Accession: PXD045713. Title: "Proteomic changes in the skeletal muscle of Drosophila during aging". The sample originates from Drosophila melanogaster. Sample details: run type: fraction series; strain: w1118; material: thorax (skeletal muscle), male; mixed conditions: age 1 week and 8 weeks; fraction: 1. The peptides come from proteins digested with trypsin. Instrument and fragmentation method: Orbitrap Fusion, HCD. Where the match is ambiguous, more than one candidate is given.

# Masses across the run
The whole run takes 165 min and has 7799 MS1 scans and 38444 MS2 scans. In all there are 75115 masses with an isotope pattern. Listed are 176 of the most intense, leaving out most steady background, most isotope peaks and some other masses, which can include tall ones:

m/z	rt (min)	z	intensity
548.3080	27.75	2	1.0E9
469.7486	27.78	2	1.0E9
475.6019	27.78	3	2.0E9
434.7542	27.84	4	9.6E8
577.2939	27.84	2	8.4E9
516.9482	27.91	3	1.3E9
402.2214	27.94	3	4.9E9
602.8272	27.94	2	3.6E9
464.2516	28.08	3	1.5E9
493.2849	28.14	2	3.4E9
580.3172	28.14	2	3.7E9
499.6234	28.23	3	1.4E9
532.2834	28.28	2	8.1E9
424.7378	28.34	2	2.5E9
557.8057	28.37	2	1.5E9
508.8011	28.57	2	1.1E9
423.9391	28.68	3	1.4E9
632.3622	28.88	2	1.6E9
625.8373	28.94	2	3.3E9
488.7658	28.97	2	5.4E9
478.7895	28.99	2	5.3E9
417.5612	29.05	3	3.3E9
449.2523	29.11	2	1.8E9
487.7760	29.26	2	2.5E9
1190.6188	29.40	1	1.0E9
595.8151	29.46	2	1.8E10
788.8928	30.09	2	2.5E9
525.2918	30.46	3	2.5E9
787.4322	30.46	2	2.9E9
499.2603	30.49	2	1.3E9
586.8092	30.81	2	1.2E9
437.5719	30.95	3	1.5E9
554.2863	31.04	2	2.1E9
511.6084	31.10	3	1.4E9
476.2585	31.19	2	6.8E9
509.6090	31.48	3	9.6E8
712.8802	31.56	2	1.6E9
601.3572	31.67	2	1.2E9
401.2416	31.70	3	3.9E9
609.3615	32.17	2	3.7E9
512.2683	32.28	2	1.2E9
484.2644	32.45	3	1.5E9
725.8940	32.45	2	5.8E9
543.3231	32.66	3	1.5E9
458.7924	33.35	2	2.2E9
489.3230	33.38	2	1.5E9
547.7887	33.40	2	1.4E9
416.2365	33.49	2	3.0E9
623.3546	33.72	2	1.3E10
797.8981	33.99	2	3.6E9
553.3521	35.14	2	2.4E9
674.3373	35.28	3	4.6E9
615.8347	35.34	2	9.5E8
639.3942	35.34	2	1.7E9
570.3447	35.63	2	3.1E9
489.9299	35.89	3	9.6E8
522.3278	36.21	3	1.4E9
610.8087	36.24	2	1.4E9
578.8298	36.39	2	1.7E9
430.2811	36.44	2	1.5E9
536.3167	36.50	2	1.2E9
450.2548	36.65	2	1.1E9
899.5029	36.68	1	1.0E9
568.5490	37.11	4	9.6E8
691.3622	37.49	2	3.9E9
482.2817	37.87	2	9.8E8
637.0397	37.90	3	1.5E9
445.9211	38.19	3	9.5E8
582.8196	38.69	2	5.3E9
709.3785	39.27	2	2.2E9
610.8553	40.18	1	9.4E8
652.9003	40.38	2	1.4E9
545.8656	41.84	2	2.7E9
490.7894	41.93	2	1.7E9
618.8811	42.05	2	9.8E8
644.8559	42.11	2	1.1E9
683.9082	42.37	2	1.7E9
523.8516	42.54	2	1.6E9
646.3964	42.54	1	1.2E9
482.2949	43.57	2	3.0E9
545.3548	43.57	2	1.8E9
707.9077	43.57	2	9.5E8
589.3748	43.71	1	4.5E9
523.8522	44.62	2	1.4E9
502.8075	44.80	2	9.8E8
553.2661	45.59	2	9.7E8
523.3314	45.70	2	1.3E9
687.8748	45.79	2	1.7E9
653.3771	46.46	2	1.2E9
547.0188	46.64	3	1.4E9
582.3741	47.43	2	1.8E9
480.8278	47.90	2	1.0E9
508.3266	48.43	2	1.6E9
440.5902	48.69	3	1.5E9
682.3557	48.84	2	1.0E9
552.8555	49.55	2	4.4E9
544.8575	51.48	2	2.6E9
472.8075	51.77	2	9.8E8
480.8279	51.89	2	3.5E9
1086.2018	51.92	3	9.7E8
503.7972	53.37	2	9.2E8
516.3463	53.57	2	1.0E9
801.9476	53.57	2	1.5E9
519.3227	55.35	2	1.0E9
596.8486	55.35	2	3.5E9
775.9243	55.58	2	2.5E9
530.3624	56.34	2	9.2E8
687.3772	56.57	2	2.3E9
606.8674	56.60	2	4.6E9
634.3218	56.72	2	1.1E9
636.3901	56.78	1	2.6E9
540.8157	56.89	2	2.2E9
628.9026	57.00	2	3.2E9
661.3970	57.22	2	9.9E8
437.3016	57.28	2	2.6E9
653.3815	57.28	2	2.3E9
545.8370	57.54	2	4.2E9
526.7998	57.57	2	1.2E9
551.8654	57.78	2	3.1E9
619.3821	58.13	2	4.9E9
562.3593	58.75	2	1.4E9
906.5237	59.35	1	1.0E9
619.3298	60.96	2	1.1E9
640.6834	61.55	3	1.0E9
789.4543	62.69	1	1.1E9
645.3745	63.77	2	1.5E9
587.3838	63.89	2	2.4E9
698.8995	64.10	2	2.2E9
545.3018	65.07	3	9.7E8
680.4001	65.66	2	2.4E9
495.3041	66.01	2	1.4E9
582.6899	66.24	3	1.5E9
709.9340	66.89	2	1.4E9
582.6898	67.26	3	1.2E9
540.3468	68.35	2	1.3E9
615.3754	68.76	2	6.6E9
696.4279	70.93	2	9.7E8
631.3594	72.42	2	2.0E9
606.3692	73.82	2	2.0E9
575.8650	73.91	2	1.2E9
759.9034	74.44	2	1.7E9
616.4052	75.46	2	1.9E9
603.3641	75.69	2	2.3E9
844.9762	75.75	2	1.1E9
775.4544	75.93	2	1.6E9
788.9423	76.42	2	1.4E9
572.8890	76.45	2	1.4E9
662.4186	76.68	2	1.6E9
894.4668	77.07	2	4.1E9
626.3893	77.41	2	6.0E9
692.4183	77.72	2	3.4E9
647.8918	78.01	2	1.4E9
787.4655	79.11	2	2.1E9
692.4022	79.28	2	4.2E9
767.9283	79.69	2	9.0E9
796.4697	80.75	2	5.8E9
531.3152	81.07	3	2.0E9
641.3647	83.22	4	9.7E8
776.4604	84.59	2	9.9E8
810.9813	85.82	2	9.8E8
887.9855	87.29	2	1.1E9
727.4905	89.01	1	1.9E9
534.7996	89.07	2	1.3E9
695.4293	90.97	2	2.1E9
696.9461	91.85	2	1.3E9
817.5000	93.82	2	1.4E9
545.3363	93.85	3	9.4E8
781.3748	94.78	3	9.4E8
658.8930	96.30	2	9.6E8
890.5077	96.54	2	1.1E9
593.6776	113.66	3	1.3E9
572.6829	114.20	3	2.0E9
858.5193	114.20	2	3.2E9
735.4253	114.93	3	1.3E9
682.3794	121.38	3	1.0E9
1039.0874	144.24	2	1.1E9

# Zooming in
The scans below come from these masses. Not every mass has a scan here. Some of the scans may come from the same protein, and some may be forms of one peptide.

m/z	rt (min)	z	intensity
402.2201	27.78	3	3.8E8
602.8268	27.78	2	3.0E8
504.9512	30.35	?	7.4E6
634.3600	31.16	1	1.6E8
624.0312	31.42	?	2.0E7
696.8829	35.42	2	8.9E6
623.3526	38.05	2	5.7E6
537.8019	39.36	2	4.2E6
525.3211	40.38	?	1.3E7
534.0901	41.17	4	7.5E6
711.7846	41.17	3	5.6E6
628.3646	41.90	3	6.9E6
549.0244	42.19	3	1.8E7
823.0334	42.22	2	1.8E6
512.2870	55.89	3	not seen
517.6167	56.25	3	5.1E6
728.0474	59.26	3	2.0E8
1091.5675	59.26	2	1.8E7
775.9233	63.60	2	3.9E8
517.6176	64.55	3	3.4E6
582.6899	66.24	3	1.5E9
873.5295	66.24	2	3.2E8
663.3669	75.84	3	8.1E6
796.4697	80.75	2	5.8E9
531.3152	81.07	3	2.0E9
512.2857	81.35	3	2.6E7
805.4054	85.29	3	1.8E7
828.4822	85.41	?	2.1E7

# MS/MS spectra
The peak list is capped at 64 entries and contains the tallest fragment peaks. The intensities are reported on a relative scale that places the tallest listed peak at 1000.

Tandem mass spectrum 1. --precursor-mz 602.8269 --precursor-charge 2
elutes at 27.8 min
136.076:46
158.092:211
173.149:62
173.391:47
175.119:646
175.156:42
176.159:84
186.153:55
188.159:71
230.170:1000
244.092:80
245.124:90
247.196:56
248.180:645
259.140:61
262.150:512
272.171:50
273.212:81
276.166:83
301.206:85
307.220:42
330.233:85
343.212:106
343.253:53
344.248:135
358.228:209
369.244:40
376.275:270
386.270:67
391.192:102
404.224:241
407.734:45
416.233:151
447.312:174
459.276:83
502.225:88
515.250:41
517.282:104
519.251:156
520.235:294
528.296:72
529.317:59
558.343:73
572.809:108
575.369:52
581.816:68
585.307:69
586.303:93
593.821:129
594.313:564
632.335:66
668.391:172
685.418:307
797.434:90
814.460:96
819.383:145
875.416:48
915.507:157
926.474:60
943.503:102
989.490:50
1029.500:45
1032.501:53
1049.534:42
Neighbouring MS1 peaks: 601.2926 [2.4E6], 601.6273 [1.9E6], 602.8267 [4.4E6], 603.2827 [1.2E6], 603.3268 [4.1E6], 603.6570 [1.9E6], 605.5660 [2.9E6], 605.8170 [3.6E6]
Candidates: {"[TMT6plex]-RLADEESR": "very strong"}
Ion assignments:
158.092: y1-NH3
175.119: y1
230.170: whole tag
245.124: y2-NH3
262.150: y2
343.212: b4(2+)
386.270: b1
391.192: y3
407.734: b5(2+)
502.225: y4-H2O
520.235: y4
593.821: prec-H2O(2+)
594.313: prec-NH3(2+)
668.391: b4-NH3
685.418: b4
797.434: b5-NH3
814.460: b5
819.383: y7
915.507: a6
926.474: b6-NH3
943.503: b6

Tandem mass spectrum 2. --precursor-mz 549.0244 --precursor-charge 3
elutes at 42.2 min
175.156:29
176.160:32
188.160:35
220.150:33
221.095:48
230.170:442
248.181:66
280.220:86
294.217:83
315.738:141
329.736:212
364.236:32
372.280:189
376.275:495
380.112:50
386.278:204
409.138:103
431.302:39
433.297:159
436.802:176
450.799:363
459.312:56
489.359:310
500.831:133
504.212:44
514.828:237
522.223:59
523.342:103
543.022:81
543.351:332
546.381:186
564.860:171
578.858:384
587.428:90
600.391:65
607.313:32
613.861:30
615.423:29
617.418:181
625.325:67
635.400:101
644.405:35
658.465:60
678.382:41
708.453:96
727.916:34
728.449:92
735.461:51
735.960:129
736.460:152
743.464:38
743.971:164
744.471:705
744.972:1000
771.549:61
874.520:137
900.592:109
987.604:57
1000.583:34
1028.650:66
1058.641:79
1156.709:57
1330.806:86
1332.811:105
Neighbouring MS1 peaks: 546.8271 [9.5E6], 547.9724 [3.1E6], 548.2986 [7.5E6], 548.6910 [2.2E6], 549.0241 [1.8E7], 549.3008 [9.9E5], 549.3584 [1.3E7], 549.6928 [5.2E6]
Candidates: {"[TMT6plex]-K[TMT6plex]ALEQQIK[TMT6plex]": "very strong"}
Ion assignments:
230.170: whole tag
294.217: b1(2+)
329.736: b2(2+)
376.275: y1
386.278: b3(2+)
450.799: b4(2+)
489.359: y2
514.828: b5(2+)
543.022: prec-H2O(3+)
543.351: prec-NH3(3+)
578.858: b6(2+)
587.428: b1
600.391: y3-NH3
617.418: y3
635.400: b7(2+)
658.465: b2
728.449: y4-NH3
771.549: b3
874.520: y5
900.592: b4
987.604: y6
1028.650: b5
1058.641: y7
1156.709: b6

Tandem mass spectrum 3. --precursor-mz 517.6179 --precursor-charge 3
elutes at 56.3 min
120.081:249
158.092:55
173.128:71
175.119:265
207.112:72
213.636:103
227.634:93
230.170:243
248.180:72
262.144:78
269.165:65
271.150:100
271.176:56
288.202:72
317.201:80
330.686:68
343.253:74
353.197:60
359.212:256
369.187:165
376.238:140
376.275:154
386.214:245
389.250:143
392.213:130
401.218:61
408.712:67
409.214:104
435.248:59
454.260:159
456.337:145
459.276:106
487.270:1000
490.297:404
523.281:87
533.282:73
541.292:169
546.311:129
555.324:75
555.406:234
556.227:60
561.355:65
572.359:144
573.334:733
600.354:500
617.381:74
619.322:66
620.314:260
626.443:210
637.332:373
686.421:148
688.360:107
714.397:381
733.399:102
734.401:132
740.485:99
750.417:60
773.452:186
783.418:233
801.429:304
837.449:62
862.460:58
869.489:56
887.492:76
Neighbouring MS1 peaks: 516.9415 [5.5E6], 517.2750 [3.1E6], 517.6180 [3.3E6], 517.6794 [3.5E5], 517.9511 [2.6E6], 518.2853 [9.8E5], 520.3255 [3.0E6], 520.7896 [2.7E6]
Candidates: {"[TMT6plex]-EQLNSLM[Oxidation]TTLR": "very strong"}
Ion assignments:
158.092: y1-NH3
175.119: y1
230.170: whole tag
271.176: y2-NH3
288.202: y2
359.212: b1
389.250: y3
459.276: a2
487.270: b2
490.297: y4
572.359: a3
573.334: y5-CH4SO
600.354: b3
619.322: y5-H2O
637.332: y5
686.421: y6-CH4SO
714.397: b4
750.417: y6
773.452: y7-CH4SO
783.418: b5-H2O
801.429: b5
837.449: y7
887.492: y8-CH4SO
Probable co-eluting peptide: [TMT6plex]-SHSFQISFPGGR (3+, m/z 516.94): y4 386.214, b2 454.260, y5 533.282, b3 541.292, y6 620.314, b4 688.360, y7 733.399

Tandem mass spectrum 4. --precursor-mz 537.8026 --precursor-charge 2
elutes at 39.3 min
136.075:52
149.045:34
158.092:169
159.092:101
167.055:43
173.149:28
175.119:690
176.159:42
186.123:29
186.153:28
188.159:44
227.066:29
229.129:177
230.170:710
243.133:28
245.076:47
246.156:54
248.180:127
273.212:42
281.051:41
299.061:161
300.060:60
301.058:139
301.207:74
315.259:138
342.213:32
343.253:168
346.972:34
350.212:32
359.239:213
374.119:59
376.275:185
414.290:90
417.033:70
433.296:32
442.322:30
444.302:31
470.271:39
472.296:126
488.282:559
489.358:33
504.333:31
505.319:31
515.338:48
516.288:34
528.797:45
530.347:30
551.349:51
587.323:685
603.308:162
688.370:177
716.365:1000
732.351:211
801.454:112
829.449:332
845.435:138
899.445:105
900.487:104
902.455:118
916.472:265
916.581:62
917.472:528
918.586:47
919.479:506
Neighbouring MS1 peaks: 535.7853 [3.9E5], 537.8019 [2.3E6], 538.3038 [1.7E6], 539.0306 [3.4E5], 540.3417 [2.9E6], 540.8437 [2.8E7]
Candidates: {"[TMT6plex]-IEDEIAR": "very strong"}
Ion assignments:
158.092: y1-NH3
175.119: y1
227.066: internal-ED-H2O
229.129: y2-NH3
230.170: whole tag
243.133: internal-EI
245.076: internal-ED
246.156: y2
315.259: a1
342.213: y3-NH3
343.253: b1
359.239: y3
374.119: internal-EDE
444.302: a2
470.271: y4-H2O
472.296: b2
488.282: y4
528.797: prec-H2O(2+)
587.323: b3
603.308: y5
688.370: a4
716.365: b4
732.351: y6
801.454: a5
829.449: b5
900.487: b6

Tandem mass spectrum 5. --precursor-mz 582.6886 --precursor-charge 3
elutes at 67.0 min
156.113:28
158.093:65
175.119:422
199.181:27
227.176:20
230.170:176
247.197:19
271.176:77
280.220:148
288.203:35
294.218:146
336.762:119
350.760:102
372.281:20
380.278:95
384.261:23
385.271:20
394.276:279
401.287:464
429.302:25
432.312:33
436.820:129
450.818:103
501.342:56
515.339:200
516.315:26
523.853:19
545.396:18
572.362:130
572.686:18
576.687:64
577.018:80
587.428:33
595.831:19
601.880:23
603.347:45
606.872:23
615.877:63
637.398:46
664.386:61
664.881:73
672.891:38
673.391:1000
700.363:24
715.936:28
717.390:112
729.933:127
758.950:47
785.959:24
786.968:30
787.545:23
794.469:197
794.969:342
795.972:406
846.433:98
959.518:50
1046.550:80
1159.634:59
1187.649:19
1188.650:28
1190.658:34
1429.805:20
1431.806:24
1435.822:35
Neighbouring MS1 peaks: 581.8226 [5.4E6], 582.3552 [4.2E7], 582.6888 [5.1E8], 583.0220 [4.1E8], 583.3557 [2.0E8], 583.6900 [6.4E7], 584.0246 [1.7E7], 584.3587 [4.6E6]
Candidates: {"[TMT6plex]-K[TMT6plex]LSIENSDLLR": "very strong"}
Ion assignments:
158.093: y1-NH3
175.119: y1
199.181: internal-LL-CO
227.176: internal-LL
230.170: whole tag
271.176: y2-NH3
288.203: y2
294.218: b1(2+)
350.760: b2(2+)
384.261: y3-NH3
385.271: b3-H2O(2+)
394.276: b3(2+)
401.287: y3
450.818: b4(2+)
515.339: b5(2+)
516.315: y4
572.362: b6(2+)
576.687: prec-H2O(3+)
577.018: prec-NH3(3+)
587.428: b1
603.347: y5
606.872: b7-H2O(2+)
615.877: b7(2+)
664.386: b8-H2O(2+)
664.881: b8-NH3(2+)
673.391: b8(2+)
700.363: y6-NH3
717.390: y6
729.933: b9(2+)
787.545: b3
846.433: y7
959.518: y8
1046.550: y9
1159.634: y10

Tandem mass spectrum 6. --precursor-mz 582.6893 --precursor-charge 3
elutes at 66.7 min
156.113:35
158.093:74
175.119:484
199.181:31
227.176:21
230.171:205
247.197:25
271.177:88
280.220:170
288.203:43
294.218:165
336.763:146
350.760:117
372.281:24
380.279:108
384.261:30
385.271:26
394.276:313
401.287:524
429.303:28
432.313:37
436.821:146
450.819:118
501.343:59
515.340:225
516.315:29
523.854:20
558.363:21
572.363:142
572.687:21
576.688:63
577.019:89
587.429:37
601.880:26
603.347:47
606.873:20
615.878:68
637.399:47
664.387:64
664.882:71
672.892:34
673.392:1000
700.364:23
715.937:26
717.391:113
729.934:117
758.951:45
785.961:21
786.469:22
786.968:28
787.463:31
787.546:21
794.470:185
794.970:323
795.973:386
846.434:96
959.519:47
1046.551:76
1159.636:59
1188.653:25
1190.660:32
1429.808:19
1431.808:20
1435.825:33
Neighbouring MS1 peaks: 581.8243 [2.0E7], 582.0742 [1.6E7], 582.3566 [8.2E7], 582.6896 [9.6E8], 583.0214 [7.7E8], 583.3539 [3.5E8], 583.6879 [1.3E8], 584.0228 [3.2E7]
Same precursor as scan 5 and at about the same time. Recurring here: that scan's y3, y4, y5, y6, y7, y8, y9 and y10.
Candidates: {"[TMT6plex]-K[TMT6plex]LSIENSDLLR": "very strong"}
Ion assignments:
158.093: y1-NH3
175.119: y1
199.181: internal-LL-CO
227.176: internal-LL
230.171: whole tag
271.177: y2-NH3
288.203: y2
294.218: b1(2+)
350.760: b2(2+)
384.261: y3-NH3
385.271: b3-H2O(2+)
394.276: b3(2+)
401.287: y3
450.819: b4(2+)
515.340: b5(2+)
516.315: y4
572.363: b6(2+)
576.688: prec-H2O(3+)
577.019: prec-NH3(3+)
587.429: b1
603.347: y5
606.873: b7-H2O(2+)
615.878: b7(2+)
664.387: b8-H2O(2+)
664.882: b8-NH3(2+)
673.392: b8(2+)
700.364: y6-NH3
717.391: y6
729.934: b9(2+)
786.469: b10(2+)
786.968: b10(2+) M+1
787.463: b10(2+) M+2
787.546: b3
846.434: y7
959.519: y8
1046.551: y9
1159.636: y10

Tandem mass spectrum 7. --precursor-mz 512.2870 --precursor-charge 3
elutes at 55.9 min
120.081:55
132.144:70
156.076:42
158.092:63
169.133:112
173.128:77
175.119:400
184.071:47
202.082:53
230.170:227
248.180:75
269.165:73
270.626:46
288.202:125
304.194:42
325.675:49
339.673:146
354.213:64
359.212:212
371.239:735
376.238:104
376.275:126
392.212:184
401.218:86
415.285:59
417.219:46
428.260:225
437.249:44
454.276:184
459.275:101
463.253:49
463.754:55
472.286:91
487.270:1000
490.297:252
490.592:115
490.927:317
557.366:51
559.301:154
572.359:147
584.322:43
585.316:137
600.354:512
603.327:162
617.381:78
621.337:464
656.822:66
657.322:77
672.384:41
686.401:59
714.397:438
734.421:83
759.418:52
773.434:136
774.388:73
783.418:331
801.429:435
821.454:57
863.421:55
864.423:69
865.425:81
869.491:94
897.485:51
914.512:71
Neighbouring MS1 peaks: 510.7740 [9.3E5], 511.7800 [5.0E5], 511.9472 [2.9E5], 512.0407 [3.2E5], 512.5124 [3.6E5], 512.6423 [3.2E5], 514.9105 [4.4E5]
Against scan 3, this peptide measures about 15.99 Da lighter. Shared peaks include that scan's b1, b2, b3, b4, b5, y1, y2 and y4. Moved by the same mass: scan 3's y5 to 621.337, y6 to 734.421, y7 to 821.454.
Candidates: {"[TMT6plex]-EQLNSLMTTLR": "very strong"}
Ion assignments:
158.092: y1-NH3
175.119: y1
184.071: internal-NS-H2O
202.082: internal-NS
230.170: whole tag
288.202: y2
359.212: b1
371.239: y3-H2O
459.275: a2
472.286: y4-H2O
487.270: b2
490.297: y4
572.359: a3
600.354: b3
603.327: y5-H2O
621.337: y5
686.401: a4
714.397: b4
734.421: y6
773.434: a5
783.418: b5-H2O
801.429: b5
821.454: y7
897.485: b6-NH3
914.512: b6

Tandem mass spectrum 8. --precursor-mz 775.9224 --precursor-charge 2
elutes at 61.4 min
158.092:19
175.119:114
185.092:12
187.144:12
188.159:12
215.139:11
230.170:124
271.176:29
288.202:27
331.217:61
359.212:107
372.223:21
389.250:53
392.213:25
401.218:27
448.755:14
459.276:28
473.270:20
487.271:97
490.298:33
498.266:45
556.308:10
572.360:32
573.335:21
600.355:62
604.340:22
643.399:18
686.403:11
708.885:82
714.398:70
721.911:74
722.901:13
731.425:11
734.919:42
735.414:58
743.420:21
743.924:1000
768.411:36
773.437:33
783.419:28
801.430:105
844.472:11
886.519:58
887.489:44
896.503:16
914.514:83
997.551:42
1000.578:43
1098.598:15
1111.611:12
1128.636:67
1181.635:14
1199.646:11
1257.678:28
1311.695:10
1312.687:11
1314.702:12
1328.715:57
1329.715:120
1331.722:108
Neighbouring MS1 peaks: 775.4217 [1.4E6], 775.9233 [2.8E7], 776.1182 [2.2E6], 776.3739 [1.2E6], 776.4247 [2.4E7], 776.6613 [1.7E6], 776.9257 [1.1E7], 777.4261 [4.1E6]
The same neutral mass as scan 3, at another charge, but 5 min later. Recurring here: that scan's b2, b3, b4, b5, y1, y2, y3 and y4.
Candidates: {"[TMT6plex]-EQLNSLM[Oxidation]TTLR": "very strong"}
Ion assignments:
158.092: y1-NH3
175.119: y1
230.170: whole tag
271.176: y2-NH3
288.202: y2
331.217: a1
359.212: b1
372.223: y3-NH3
389.250: y3
459.276: a2
473.270: y4-NH3
487.271: b2
490.298: y4
572.360: a3
573.335: y5-CH4SO
600.355: b3
686.403: a4
714.398: b4
743.924: prec-CH4SO(2+)
773.437: a5
783.419: b5-H2O
801.430: b5
886.519: a6
887.489: y8-CH4SO
896.503: b6-H2O
914.514: b6
997.551: b7-CH4SO
1000.578: y9-CH4SO
1098.598: b8-CH4SO
1128.636: y10-CH4SO
1199.646: b9-CH4SO

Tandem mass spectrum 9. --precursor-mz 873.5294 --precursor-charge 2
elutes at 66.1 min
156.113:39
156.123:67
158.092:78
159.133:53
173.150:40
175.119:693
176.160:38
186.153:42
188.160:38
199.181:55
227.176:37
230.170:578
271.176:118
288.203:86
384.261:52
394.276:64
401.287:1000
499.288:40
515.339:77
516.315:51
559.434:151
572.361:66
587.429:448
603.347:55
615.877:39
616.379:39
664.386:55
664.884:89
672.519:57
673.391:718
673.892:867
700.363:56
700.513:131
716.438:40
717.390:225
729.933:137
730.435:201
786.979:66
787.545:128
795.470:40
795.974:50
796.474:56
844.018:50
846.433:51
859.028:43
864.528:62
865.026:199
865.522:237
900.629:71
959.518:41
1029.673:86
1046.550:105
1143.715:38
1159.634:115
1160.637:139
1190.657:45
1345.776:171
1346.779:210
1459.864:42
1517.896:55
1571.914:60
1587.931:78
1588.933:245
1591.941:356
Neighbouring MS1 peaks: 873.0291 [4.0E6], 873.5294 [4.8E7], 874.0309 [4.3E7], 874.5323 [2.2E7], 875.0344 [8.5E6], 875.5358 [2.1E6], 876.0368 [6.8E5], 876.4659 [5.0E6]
The same neutral mass as scan 5, in a different charge state. Shared peaks include scan 5's y3, y4, y5, y6, y7, y8, y9 and y10.
Candidates: {"[TMT6plex]-K[TMT6plex]LSIENSDLLR": "very strong"}
Ion assignments:
158.092: y1-NH3
175.119: y1
199.181: internal-LL-CO
227.176: internal-LL
230.170: whole tag
271.176: y2-NH3
288.203: y2
384.261: y3-NH3
401.287: y3
499.288: y4-NH3
515.339: b5(2+)
516.315: y4
559.434: a1
572.361: b6(2+)
587.429: b1
603.347: y5
615.877: b7(2+)
616.379: b7(2+) M+1
664.386: b8-H2O(2+)
664.884: b8-NH3(2+)
672.519: a2
673.391: b8(2+)
673.892: b8(2+) M+1
700.363: y6-NH3
700.513: b2
717.390: y6
729.933: b9(2+)
730.435: b9(2+) M+1
787.545: b3
846.433: y7
864.528: prec-H2O(2+)
865.026: prec-NH3(2+)
865.522: prec-NH3(2+) M+1
900.629: b4
959.518: y8
1029.673: b5
1046.550: y9
1143.715: b6
1159.634: y10
1160.637: y10 M+1
1345.776: b8
1346.779: b8 M+1

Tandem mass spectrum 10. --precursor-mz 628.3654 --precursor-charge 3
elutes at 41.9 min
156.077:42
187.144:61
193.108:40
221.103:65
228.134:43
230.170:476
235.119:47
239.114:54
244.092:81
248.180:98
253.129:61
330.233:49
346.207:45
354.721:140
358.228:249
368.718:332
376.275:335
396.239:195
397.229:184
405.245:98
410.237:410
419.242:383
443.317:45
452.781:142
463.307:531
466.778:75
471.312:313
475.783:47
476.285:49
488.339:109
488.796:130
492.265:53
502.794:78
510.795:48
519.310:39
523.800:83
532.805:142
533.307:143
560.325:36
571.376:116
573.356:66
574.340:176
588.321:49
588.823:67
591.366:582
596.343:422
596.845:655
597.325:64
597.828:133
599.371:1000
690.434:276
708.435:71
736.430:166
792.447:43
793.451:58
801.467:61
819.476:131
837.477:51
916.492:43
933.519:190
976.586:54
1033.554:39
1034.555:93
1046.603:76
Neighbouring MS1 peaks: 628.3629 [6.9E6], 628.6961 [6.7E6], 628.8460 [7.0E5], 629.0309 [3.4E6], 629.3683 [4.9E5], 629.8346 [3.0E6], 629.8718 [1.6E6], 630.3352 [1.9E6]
Candidates: {"[TMT6plex]-QLQHTLNEVQSK[TMT6plex]": "very strong"}
Ion assignments:
221.103: internal-HT-H2O
228.134: internal-LN
230.170: whole tag
239.114: internal-HT
244.092: internal-NE
330.233: a1
358.228: b1
368.718: b4(2+)
376.275: y1
419.242: b5(2+)
443.317: a2
463.307: y2
466.778: b6-H2O(2+)
471.312: b2
475.783: b6(2+)
476.285: b6(2+) M+1
523.800: y7(2+)
532.805: b7(2+)
533.307: b7(2+) M+1
571.376: a3
573.356: y3-H2O
588.321: b8-H2O(2+)
588.823: b8-H2O(2+) M+1
591.366: y3
597.325: b8(2+)
599.371: b3
690.434: y4
708.435: a4
736.430: b4
801.467: y5-H2O
819.476: y5
837.477: b5
916.492: y6-NH3
933.519: y6
1046.603: y7

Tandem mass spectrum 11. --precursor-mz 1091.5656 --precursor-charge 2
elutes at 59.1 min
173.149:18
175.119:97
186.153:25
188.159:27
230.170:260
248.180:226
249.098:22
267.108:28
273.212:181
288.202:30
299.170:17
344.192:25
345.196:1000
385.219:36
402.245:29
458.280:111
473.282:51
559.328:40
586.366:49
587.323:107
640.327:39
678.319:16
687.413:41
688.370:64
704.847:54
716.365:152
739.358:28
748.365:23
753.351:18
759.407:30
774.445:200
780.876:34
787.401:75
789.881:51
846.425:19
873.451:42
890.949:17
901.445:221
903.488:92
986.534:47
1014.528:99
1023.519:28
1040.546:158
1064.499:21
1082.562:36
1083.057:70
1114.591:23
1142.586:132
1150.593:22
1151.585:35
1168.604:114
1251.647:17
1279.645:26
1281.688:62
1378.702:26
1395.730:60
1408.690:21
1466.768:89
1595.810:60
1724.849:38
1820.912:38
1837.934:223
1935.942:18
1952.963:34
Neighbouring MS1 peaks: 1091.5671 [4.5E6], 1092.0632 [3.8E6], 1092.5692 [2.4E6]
Candidates: {"[TMT6plex]-DLEEANIQHESTLANLR": "very strong"}
Ion assignments:
175.119: y1
230.170: whole tag
249.098: internal-HE-H2O
267.108: internal-HE
288.202: y2
299.170: internal-ANI
345.196: b1
385.219: y3-NH3
402.245: y3
458.280: b2
473.282: y4
559.328: a3
586.366: y5
587.323: b3
640.327: b9(2+)
687.413: y6
688.370: a4
704.847: b10(2+)
716.365: b4
739.358: b11-H2O(2+)
748.365: b11(2+)
759.407: a5
774.445: y7
787.401: b5
789.881: b12-H2O(2+)
846.425: b13-H2O(2+)
873.451: a6
890.949: b14(2+)
901.445: b6
903.488: y8
986.534: a7
1014.528: b7
1023.519: y9-NH3
1040.546: y9
1082.562: prec-H2O(2+)
1083.057: prec-NH3(2+)
1114.591: a8
1142.586: b8
1150.593: y10-H2O
1151.585: y10-NH3
1168.604: y10
1251.647: a9
1279.645: b9
1281.688: y11
1378.702: y12-NH3
1395.730: y12
1408.690: b10
1466.768: y13
1595.810: y14
1724.849: y15
1820.912: y16-NH3
1837.934: y16

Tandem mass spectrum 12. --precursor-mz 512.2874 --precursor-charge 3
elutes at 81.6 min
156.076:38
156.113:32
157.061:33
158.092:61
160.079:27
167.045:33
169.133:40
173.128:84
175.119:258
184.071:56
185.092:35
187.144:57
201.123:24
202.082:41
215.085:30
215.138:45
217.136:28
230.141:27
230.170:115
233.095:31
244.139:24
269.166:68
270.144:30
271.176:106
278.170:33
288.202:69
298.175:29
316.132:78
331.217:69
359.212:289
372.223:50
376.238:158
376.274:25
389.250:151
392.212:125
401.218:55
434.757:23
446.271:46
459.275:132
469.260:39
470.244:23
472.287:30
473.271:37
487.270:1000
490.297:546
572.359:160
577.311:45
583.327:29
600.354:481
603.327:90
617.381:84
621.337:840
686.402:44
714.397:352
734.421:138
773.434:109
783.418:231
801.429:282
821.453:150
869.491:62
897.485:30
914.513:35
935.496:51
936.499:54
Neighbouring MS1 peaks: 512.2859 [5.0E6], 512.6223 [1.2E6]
The same precursor as scan 7, but 26 min later. Shared peaks include scan 7's b5, b6, y1, y2, y4, y5, y6 and y7.
Candidates: {"[TMT6plex]-EQLNSLMTTLR": "very strong"}
Ion assignments:
158.092: y1-NH3
173.128: internal-SL-CO
175.119: y1
184.071: internal-NS-H2O
187.144: internal-TL-CO
201.123: internal-SL
202.082: internal-NS
215.085: internal-MT-H2O
215.138: internal-TL
230.170: whole tag
233.095: internal-MT
271.176: y2-NH3
288.202: y2
331.217: a1
359.212: b1
372.223: y3-NH3
389.250: y3
459.275: a2
469.260: b2-H2O
470.244: b2-NH3
472.287: y4-H2O
473.271: y4-NH3
487.270: b2
490.297: y4
572.359: a3
583.327: b3-NH3
600.354: b3
603.327: y5-H2O
621.337: y5
686.402: a4
714.397: b4
734.421: y6
773.434: a5
783.418: b5-H2O
801.429: b5
821.453: y7
897.485: b6-NH3
914.513: b6
935.496: y8
936.499: y8 M+1

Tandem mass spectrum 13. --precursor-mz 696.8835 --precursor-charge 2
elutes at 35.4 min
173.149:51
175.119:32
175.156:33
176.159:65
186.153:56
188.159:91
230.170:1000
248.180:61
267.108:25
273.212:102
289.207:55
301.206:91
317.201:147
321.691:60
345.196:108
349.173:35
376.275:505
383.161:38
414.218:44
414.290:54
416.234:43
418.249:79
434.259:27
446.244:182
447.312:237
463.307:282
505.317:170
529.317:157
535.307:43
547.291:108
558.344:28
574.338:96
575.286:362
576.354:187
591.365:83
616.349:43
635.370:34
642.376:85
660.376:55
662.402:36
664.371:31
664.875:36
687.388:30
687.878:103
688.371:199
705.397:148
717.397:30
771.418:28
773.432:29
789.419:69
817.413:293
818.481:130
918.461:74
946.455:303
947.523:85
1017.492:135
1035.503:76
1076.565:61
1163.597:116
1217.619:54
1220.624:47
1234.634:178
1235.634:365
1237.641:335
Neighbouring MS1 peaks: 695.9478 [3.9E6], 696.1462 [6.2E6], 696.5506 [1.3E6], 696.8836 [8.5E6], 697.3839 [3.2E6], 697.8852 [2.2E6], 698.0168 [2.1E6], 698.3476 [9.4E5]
Candidates: {"[TMT6plex]-SEELEEAK[TMT6plex]": "very strong"}
Ion assignments:
230.170: whole tag
289.207: a1
317.201: b1
376.275: y1
418.249: a2
446.244: b2
447.312: y2
547.291: a3
558.344: y3-H2O
575.286: b3
576.354: y3
660.376: a4
687.388: y4-H2O
687.878: prec-H2O(2+)
688.371: b4
705.397: y4
789.419: a5
817.413: b5
818.481: y5
918.461: a6
946.455: b6
947.523: y6
1017.492: b7
1076.565: y7

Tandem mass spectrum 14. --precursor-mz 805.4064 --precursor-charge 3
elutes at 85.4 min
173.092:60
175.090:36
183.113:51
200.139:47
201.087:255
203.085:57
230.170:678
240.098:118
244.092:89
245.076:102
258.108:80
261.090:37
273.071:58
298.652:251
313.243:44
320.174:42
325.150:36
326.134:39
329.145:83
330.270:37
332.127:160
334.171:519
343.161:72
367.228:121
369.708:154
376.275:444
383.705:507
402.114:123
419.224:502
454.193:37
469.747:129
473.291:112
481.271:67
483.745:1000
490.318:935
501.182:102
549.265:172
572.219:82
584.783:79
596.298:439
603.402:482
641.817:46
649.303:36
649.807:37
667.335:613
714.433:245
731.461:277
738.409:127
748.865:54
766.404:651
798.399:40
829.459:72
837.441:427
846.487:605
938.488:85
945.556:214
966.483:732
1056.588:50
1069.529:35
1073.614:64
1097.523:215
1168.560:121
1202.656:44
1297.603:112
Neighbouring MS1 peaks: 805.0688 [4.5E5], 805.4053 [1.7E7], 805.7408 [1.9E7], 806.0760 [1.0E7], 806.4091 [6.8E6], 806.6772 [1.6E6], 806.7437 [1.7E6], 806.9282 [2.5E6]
Candidates: {"[TMT6plex]-HNDAVDEMAEQVDQLNK[TMT6plex]": "very strong"}
Ion assignments:
173.092: internal-AE-CO
175.090: internal-MA-CO
201.087: internal-AE
203.085: internal-MA
230.170: whole tag
240.098: internal-EQ-H2O
244.092: internal-DQ
245.076: internal-DE
258.108: internal-EQ
261.090: internal-EM
298.652: b3(2+)
329.145: internal-AEQ
332.127: internal-EMA
334.171: b4(2+)
343.161: internal-QVD
367.228: b1
376.275: y1
383.705: b5(2+)
481.271: b2
490.318: y2
596.298: b3
603.402: y3
667.335: b4
714.433: y4-NH3
731.461: y4
738.409: a5
766.404: b5
829.459: y5-NH3
846.487: y5
945.556: y6
1056.588: y7-NH3
1073.614: y7
1202.656: y8

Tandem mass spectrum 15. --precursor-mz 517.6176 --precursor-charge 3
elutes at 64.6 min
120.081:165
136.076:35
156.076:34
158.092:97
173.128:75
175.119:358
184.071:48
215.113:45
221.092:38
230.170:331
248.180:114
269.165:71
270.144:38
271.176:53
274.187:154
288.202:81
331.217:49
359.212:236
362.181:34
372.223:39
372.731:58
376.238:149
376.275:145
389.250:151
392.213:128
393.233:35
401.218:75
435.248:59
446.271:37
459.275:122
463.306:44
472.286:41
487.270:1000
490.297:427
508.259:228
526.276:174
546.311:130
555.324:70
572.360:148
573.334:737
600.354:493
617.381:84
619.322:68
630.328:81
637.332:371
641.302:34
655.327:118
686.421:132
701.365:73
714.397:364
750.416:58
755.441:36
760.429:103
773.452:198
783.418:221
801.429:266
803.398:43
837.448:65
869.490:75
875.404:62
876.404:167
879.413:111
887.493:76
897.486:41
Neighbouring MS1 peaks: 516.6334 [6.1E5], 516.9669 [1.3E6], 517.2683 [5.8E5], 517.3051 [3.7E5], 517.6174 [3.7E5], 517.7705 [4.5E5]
The same neutral mass as scan 8, in a different charge state, but 3 min later. The peaks in common include scan 8's b2, b3, b4, b5, y1, y2, y3 and y4.
Candidates: {"[TMT6plex]-EQLNSLM[Oxidation]TTLR": "very strong"}
Ion assignments:
158.092: y1-NH3
175.119: y1
230.170: whole tag
271.176: y2-NH3
288.202: y2
331.217: a1
359.212: b1
372.223: y3-NH3
389.250: y3
459.275: a2
472.286: y4-H2O
487.270: b2
490.297: y4
572.360: a3
573.334: y5-CH4SO
600.354: b3
619.322: y5-H2O
637.332: y5
686.421: y6-CH4SO
714.397: b4
750.416: y6
773.452: y7-CH4SO
783.418: b5-H2O
801.429: b5
837.448: y7
887.493: y8-CH4SO
897.486: b6-NH3

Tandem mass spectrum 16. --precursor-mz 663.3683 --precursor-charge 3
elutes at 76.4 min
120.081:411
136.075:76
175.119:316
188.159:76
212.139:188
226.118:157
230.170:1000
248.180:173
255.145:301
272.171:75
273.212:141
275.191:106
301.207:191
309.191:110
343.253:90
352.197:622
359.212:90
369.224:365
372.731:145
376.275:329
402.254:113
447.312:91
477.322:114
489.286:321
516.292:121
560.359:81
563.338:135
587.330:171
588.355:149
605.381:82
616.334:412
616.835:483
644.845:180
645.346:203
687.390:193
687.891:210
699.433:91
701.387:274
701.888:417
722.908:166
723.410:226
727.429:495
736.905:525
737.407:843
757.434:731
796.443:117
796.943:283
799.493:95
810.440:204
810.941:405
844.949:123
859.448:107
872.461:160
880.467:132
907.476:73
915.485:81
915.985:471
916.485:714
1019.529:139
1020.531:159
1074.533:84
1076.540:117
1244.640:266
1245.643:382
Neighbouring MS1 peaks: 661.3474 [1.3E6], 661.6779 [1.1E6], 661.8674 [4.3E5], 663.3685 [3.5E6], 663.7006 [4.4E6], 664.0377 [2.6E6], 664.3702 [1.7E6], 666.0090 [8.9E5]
Candidates: {"[TMT6plex]-ATSVRPQFDGLAFPPR": "very strong"}
Ion assignments:
120.081: F immonium
175.119: y1
226.118: internal-PQ
230.170: whole tag
255.145: y2-NH3
272.171: y2
273.212: a1
301.207: b1
352.197: y3-NH3
369.224: y3
372.731: b5(2+)
402.254: b2
489.286: b3
516.292: y4
560.359: a4
587.330: y5
588.355: b4
616.334: b9(2+)
616.835: b9(2+) M+1
644.845: b10(2+)
645.346: b10(2+) M+1
701.387: b11(2+)
701.888: b11(2+) M+1
727.429: b5-NH3
736.905: b12(2+)
737.407: b12(2+) M+1
757.434: y7
810.440: b13(2+)
872.461: y8
1019.529: y9
1020.531: y9 M+1
1244.640: y11
1245.643: y11 M+1

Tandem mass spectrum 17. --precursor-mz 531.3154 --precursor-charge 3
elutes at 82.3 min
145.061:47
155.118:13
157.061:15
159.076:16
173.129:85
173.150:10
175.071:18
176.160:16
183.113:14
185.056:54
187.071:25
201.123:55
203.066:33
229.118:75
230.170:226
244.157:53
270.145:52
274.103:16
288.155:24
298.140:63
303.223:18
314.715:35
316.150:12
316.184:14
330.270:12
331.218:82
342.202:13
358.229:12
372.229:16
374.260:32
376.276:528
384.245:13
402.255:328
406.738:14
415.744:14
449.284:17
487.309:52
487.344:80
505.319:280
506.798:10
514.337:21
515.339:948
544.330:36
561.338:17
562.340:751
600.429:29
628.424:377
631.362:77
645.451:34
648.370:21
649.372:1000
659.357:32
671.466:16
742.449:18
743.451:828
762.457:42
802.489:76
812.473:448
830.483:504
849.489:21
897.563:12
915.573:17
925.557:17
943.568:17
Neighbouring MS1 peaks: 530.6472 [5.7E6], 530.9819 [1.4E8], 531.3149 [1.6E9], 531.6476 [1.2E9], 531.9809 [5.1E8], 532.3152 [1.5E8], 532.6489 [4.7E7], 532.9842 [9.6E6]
Candidates: {"[TMT6plex]-TALLDSLSGEK[TMT6plex]": "very strong"}
Ion assignments:
145.061: internal-SG
159.076: internal-GE-CO
173.129: internal-SL-CO
175.071: internal-DS-CO
183.113: internal-SL-H2O
185.056: internal-DS-H2O
187.071: internal-GE
201.123: internal-SL
203.066: internal-DS
229.118: internal-LD
230.170: whole tag
244.157: y2-H2O(2+)
270.145: internal-SLS-H2O
274.103: internal-SGE
288.155: internal-SLS
298.140: internal-LDS-H2O
303.223: a1
316.150: internal-LDS
316.184: y4-H2O(2+)
331.218: b1
342.202: internal-LLD
374.260: a2
376.276: y1
384.245: b2-H2O
402.255: b2
487.309: y2-H2O
487.344: a3
505.319: y2
515.339: b3
544.330: y3-H2O
562.340: y3
600.429: a4
628.424: b4
631.362: y10(2+)
649.372: y4
743.451: b5
762.457: y5
802.489: a6
812.473: b6-H2O
830.483: b6
849.489: y6
915.573: a7
925.557: b7-H2O
943.568: b7

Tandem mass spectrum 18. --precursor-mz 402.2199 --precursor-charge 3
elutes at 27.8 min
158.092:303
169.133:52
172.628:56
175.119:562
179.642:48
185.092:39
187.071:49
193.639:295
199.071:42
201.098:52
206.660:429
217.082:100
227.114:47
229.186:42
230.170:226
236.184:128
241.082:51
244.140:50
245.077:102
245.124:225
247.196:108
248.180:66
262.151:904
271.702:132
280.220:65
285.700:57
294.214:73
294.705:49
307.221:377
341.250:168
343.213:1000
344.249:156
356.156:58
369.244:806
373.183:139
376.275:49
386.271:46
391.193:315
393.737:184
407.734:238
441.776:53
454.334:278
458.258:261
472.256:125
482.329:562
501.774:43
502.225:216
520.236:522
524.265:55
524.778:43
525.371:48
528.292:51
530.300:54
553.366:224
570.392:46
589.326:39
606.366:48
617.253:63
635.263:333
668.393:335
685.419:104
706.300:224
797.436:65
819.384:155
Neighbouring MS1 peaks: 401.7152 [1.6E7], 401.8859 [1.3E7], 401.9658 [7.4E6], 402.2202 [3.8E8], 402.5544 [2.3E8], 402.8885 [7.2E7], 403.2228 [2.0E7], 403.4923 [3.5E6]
Same neutral mass as scan 1, at another charge and at about the same time. Recurring here: scan 1's b4, b4(2+), b5(2+), y1, y2, y3, y4 and y7.
Candidates: {"[TMT6plex]-RLADEESR": "very strong"}
Ion assignments:
158.092: y1-NH3
175.119: y1
187.071: internal-AD
193.639: b1(2+)
199.071: internal-ES-H2O
217.082: internal-ES
230.170: whole tag
244.140: y2-H2O
245.077: internal-DE
245.124: y2-NH3
262.151: y2
285.700: b3(2+)
343.213: b4(2+)
373.183: y3-H2O
386.271: b1
391.193: y3
407.734: b5(2+)
472.256: b6(2+)
482.329: b2-NH3
502.225: y4-H2O
520.236: y4
553.366: b3-NH3
570.392: b3
617.253: y5-H2O
635.263: y5
668.393: b4-NH3
685.419: b4
706.300: y6
797.436: b5-NH3
819.384: y7

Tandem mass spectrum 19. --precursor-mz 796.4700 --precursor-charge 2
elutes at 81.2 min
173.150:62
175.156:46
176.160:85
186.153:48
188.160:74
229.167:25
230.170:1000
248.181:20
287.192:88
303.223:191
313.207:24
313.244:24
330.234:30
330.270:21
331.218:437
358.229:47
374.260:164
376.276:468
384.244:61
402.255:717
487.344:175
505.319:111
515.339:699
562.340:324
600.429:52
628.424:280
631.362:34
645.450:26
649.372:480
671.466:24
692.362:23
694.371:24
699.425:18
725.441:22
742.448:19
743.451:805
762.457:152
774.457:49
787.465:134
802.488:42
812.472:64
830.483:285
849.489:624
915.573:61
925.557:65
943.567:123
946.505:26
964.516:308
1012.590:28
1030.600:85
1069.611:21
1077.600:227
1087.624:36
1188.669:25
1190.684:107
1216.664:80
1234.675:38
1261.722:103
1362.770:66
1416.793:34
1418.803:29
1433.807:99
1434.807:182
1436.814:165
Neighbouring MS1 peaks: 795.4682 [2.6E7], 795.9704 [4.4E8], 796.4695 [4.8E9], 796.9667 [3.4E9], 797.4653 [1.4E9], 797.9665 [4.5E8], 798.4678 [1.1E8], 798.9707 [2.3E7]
Same neutral mass as scan 17, in a different charge state. The peaks in common include scan 17's b7, y1, y2, y3, y4, y5, y6 and y10(2+).
Candidates: {"[TMT6plex]-TALLDSLSGEK[TMT6plex]": "very strong"}
Ion assignments:
230.170: whole tag
303.223: a1
331.218: b1
374.260: a2
376.276: y1
384.244: b2-H2O
402.255: b2
487.344: a3
505.319: y2
515.339: b3
562.340: y3
600.429: a4
628.424: b4
631.362: y10(2+)
649.372: y4
725.441: b5-H2O
743.451: b5
762.457: y5
787.465: prec-H2O(2+)
802.488: a6
812.472: b6-H2O
830.483: b6
849.489: y6
915.573: a7
925.557: b7-H2O
943.567: b7
946.505: y7-H2O
964.516: y7
1012.590: b8-H2O
1030.600: b8
1069.611: b9-H2O
1077.600: y8
1087.624: b9
1188.669: a10
1190.684: y9
1216.664: b10
1261.722: y10

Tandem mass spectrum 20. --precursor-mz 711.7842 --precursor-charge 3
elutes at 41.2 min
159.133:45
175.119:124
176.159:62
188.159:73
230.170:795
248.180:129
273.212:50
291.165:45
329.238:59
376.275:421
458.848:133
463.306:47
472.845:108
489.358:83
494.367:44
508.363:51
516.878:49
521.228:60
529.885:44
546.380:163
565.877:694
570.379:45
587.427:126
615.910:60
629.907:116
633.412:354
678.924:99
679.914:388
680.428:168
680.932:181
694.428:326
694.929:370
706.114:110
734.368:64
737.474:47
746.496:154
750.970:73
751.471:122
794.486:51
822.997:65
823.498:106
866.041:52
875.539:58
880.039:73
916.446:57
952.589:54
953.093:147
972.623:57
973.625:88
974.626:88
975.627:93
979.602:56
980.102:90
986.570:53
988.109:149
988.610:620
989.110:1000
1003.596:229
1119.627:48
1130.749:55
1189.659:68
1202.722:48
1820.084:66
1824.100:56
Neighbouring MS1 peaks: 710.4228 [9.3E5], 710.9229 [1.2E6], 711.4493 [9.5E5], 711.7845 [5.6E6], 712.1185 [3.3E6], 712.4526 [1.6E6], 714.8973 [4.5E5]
Candidates: {"[TMT6plex]-K[TMT6plex]K[TMT6plex]ADQEISGLK[TMT6plex]": "very strong"}
Ion assignments:
230.170: whole tag
376.275: y1
472.845: b2(2+)
489.358: y2
508.363: b3(2+)
546.380: y3
565.877: b4(2+)
587.427: b1
629.907: b5(2+)
633.412: y4
694.428: b6(2+)
694.929: b6(2+) M+1
706.114: prec-NH3(3+)
746.496: y5
750.970: b7(2+)
751.471: b7(2+) M+1
794.486: b8(2+)
822.997: b9(2+)
823.498: b9(2+) M+1
875.539: y6
986.570: y7-NH3
1003.596: y7
1130.749: b4
1189.659: y9

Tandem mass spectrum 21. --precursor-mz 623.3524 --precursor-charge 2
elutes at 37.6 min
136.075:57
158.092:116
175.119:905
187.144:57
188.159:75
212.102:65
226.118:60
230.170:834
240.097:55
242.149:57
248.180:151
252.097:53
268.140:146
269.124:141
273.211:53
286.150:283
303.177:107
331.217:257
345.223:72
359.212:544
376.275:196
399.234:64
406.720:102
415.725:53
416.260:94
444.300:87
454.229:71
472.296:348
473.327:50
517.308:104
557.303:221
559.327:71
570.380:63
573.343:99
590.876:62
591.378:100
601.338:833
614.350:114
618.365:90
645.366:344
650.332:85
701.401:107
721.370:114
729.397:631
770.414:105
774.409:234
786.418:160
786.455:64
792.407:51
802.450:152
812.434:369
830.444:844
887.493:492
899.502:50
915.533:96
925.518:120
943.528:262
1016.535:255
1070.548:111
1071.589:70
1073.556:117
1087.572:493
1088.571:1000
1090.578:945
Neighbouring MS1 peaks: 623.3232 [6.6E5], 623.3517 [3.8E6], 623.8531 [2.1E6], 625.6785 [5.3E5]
Candidates: {"[TMT6plex]-ELEQTIQR": "very strong"}
Ion assignments:
158.092: y1-NH3
175.119: y1
230.170: whole tag
242.149: internal-IQ
286.150: y2-NH3
303.177: y2
331.217: a1
359.212: b1
399.234: y3-NH3
416.260: y3
444.300: a2
472.296: b2
517.308: y4
573.343: a3
601.338: b3
614.350: prec-H2O(2+)
645.366: y5
701.401: a4
729.397: b4
774.409: y6
802.450: a5
812.434: b5-H2O
830.444: b5
887.493: y7
915.533: a6
925.518: b6-H2O
943.528: b6
1071.589: b7

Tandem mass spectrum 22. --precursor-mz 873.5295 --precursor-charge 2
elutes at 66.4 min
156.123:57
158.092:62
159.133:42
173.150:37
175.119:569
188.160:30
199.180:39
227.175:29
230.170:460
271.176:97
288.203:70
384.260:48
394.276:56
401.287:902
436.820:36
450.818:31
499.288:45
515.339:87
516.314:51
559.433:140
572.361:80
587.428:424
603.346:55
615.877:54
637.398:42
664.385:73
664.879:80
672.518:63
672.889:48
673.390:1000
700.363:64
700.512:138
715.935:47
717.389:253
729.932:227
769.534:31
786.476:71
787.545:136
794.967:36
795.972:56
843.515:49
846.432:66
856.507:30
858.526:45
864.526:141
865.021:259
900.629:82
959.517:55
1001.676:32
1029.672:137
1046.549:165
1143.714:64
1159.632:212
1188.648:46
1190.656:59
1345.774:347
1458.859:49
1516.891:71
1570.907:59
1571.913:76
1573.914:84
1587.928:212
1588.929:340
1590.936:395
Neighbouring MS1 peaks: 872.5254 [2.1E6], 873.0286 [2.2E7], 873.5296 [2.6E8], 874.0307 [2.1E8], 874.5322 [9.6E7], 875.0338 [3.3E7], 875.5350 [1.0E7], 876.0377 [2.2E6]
The same precursor as scan 9 and at about the same time. The peaks in common include scan 9's y3, y4, y5, y6, y7, y8, y9 and y10.
Candidates: {"[TMT6plex]-K[TMT6plex]LSIENSDLLR": "very strong"}
Ion assignments:
158.092: y1-NH3
175.119: y1
199.180: internal-LL-CO
227.175: internal-LL
230.170: whole tag
271.176: y2-NH3
288.203: y2
384.260: y3-NH3
401.287: y3
499.288: y4-NH3
515.339: b5(2+)
516.314: y4
559.433: a1
572.361: b6(2+)
587.428: b1
603.346: y5
615.877: b7(2+)
664.385: b8-H2O(2+)
664.879: b8-NH3(2+)
672.518: a2
673.390: b8(2+)
700.363: y6-NH3
700.512: b2
717.389: y6
729.932: b9(2+)
769.534: b3-H2O
786.476: b10(2+)
787.545: b3
846.432: y7
864.526: prec-H2O(2+)
865.021: prec-NH3(2+)
900.629: b4
959.517: y8
1001.676: a5
1029.672: b5
1046.549: y9
1143.714: b6
1159.632: y10
1345.774: b8
1458.859: b9

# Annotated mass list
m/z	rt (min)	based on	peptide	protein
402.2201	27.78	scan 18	[TMT6plex]-RLADEESR	Mhc
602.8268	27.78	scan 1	[TMT6plex]-RLADEESR	Mhc
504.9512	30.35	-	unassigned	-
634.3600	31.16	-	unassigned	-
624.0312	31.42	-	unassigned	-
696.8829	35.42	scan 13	[TMT6plex]-SEELEEAK[TMT6plex]	Mhc
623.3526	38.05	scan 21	[TMT6plex]-ELEQTIQR	Mhc
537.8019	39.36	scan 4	[TMT6plex]-IEDEIAR	Mhc
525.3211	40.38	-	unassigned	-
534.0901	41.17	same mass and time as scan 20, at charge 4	[TMT6plex]-K[TMT6plex]K[TMT6plex]ADQEISGLK[TMT6plex]	Mhc
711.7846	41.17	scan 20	[TMT6plex]-K[TMT6plex]K[TMT6plex]ADQEISGLK[TMT6plex]	Mhc
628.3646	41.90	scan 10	[TMT6plex]-QLQHTLNEVQSK[TMT6plex]	Mhc
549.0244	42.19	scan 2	[TMT6plex]-K[TMT6plex]ALEQQIK[TMT6plex]	Mhc
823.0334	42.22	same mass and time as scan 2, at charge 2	[TMT6plex]-K[TMT6plex]ALEQQIK[TMT6plex]	Mhc
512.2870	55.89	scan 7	[TMT6plex]-EQLNSLMTTLR	Mhc
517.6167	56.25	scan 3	[TMT6plex]-EQLNSLM[Oxidation]TTLR	Mhc
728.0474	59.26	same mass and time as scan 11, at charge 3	[TMT6plex]-DLEEANIQHESTLANLR	Mhc
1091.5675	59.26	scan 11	[TMT6plex]-DLEEANIQHESTLANLR	Mhc
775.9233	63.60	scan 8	[TMT6plex]-EQLNSLM[Oxidation]TTLR	Mhc
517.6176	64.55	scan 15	[TMT6plex]-EQLNSLM[Oxidation]TTLR	Mhc
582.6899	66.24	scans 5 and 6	[TMT6plex]-K[TMT6plex]LSIENSDLLR	Mhc
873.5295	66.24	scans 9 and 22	[TMT6plex]-K[TMT6plex]LSIENSDLLR	Mhc
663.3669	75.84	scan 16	[TMT6plex]-ATSVRPQFDGLAFPPR	Mhc
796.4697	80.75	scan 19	[TMT6plex]-TALLDSLSGEK[TMT6plex]	Mhc
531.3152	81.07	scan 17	[TMT6plex]-TALLDSLSGEK[TMT6plex]	Mhc
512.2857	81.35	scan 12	[TMT6plex]-EQLNSLMTTLR	Mhc
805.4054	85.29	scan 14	[TMT6plex]-HNDAVDEMAEQVDQLNK[TMT6plex]	a variant or close relative of Mhc
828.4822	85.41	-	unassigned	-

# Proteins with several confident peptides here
- Scans 1, 2, 3, 4, 5, 6, 7, 8, 9, 10, 11, 12, 13, 14, 15, 16, 17, 18, 19, 20, 21 and 22: 13 peptides of Myosin heavy chain, muscle (Mhc, P05661) or of its close relatives.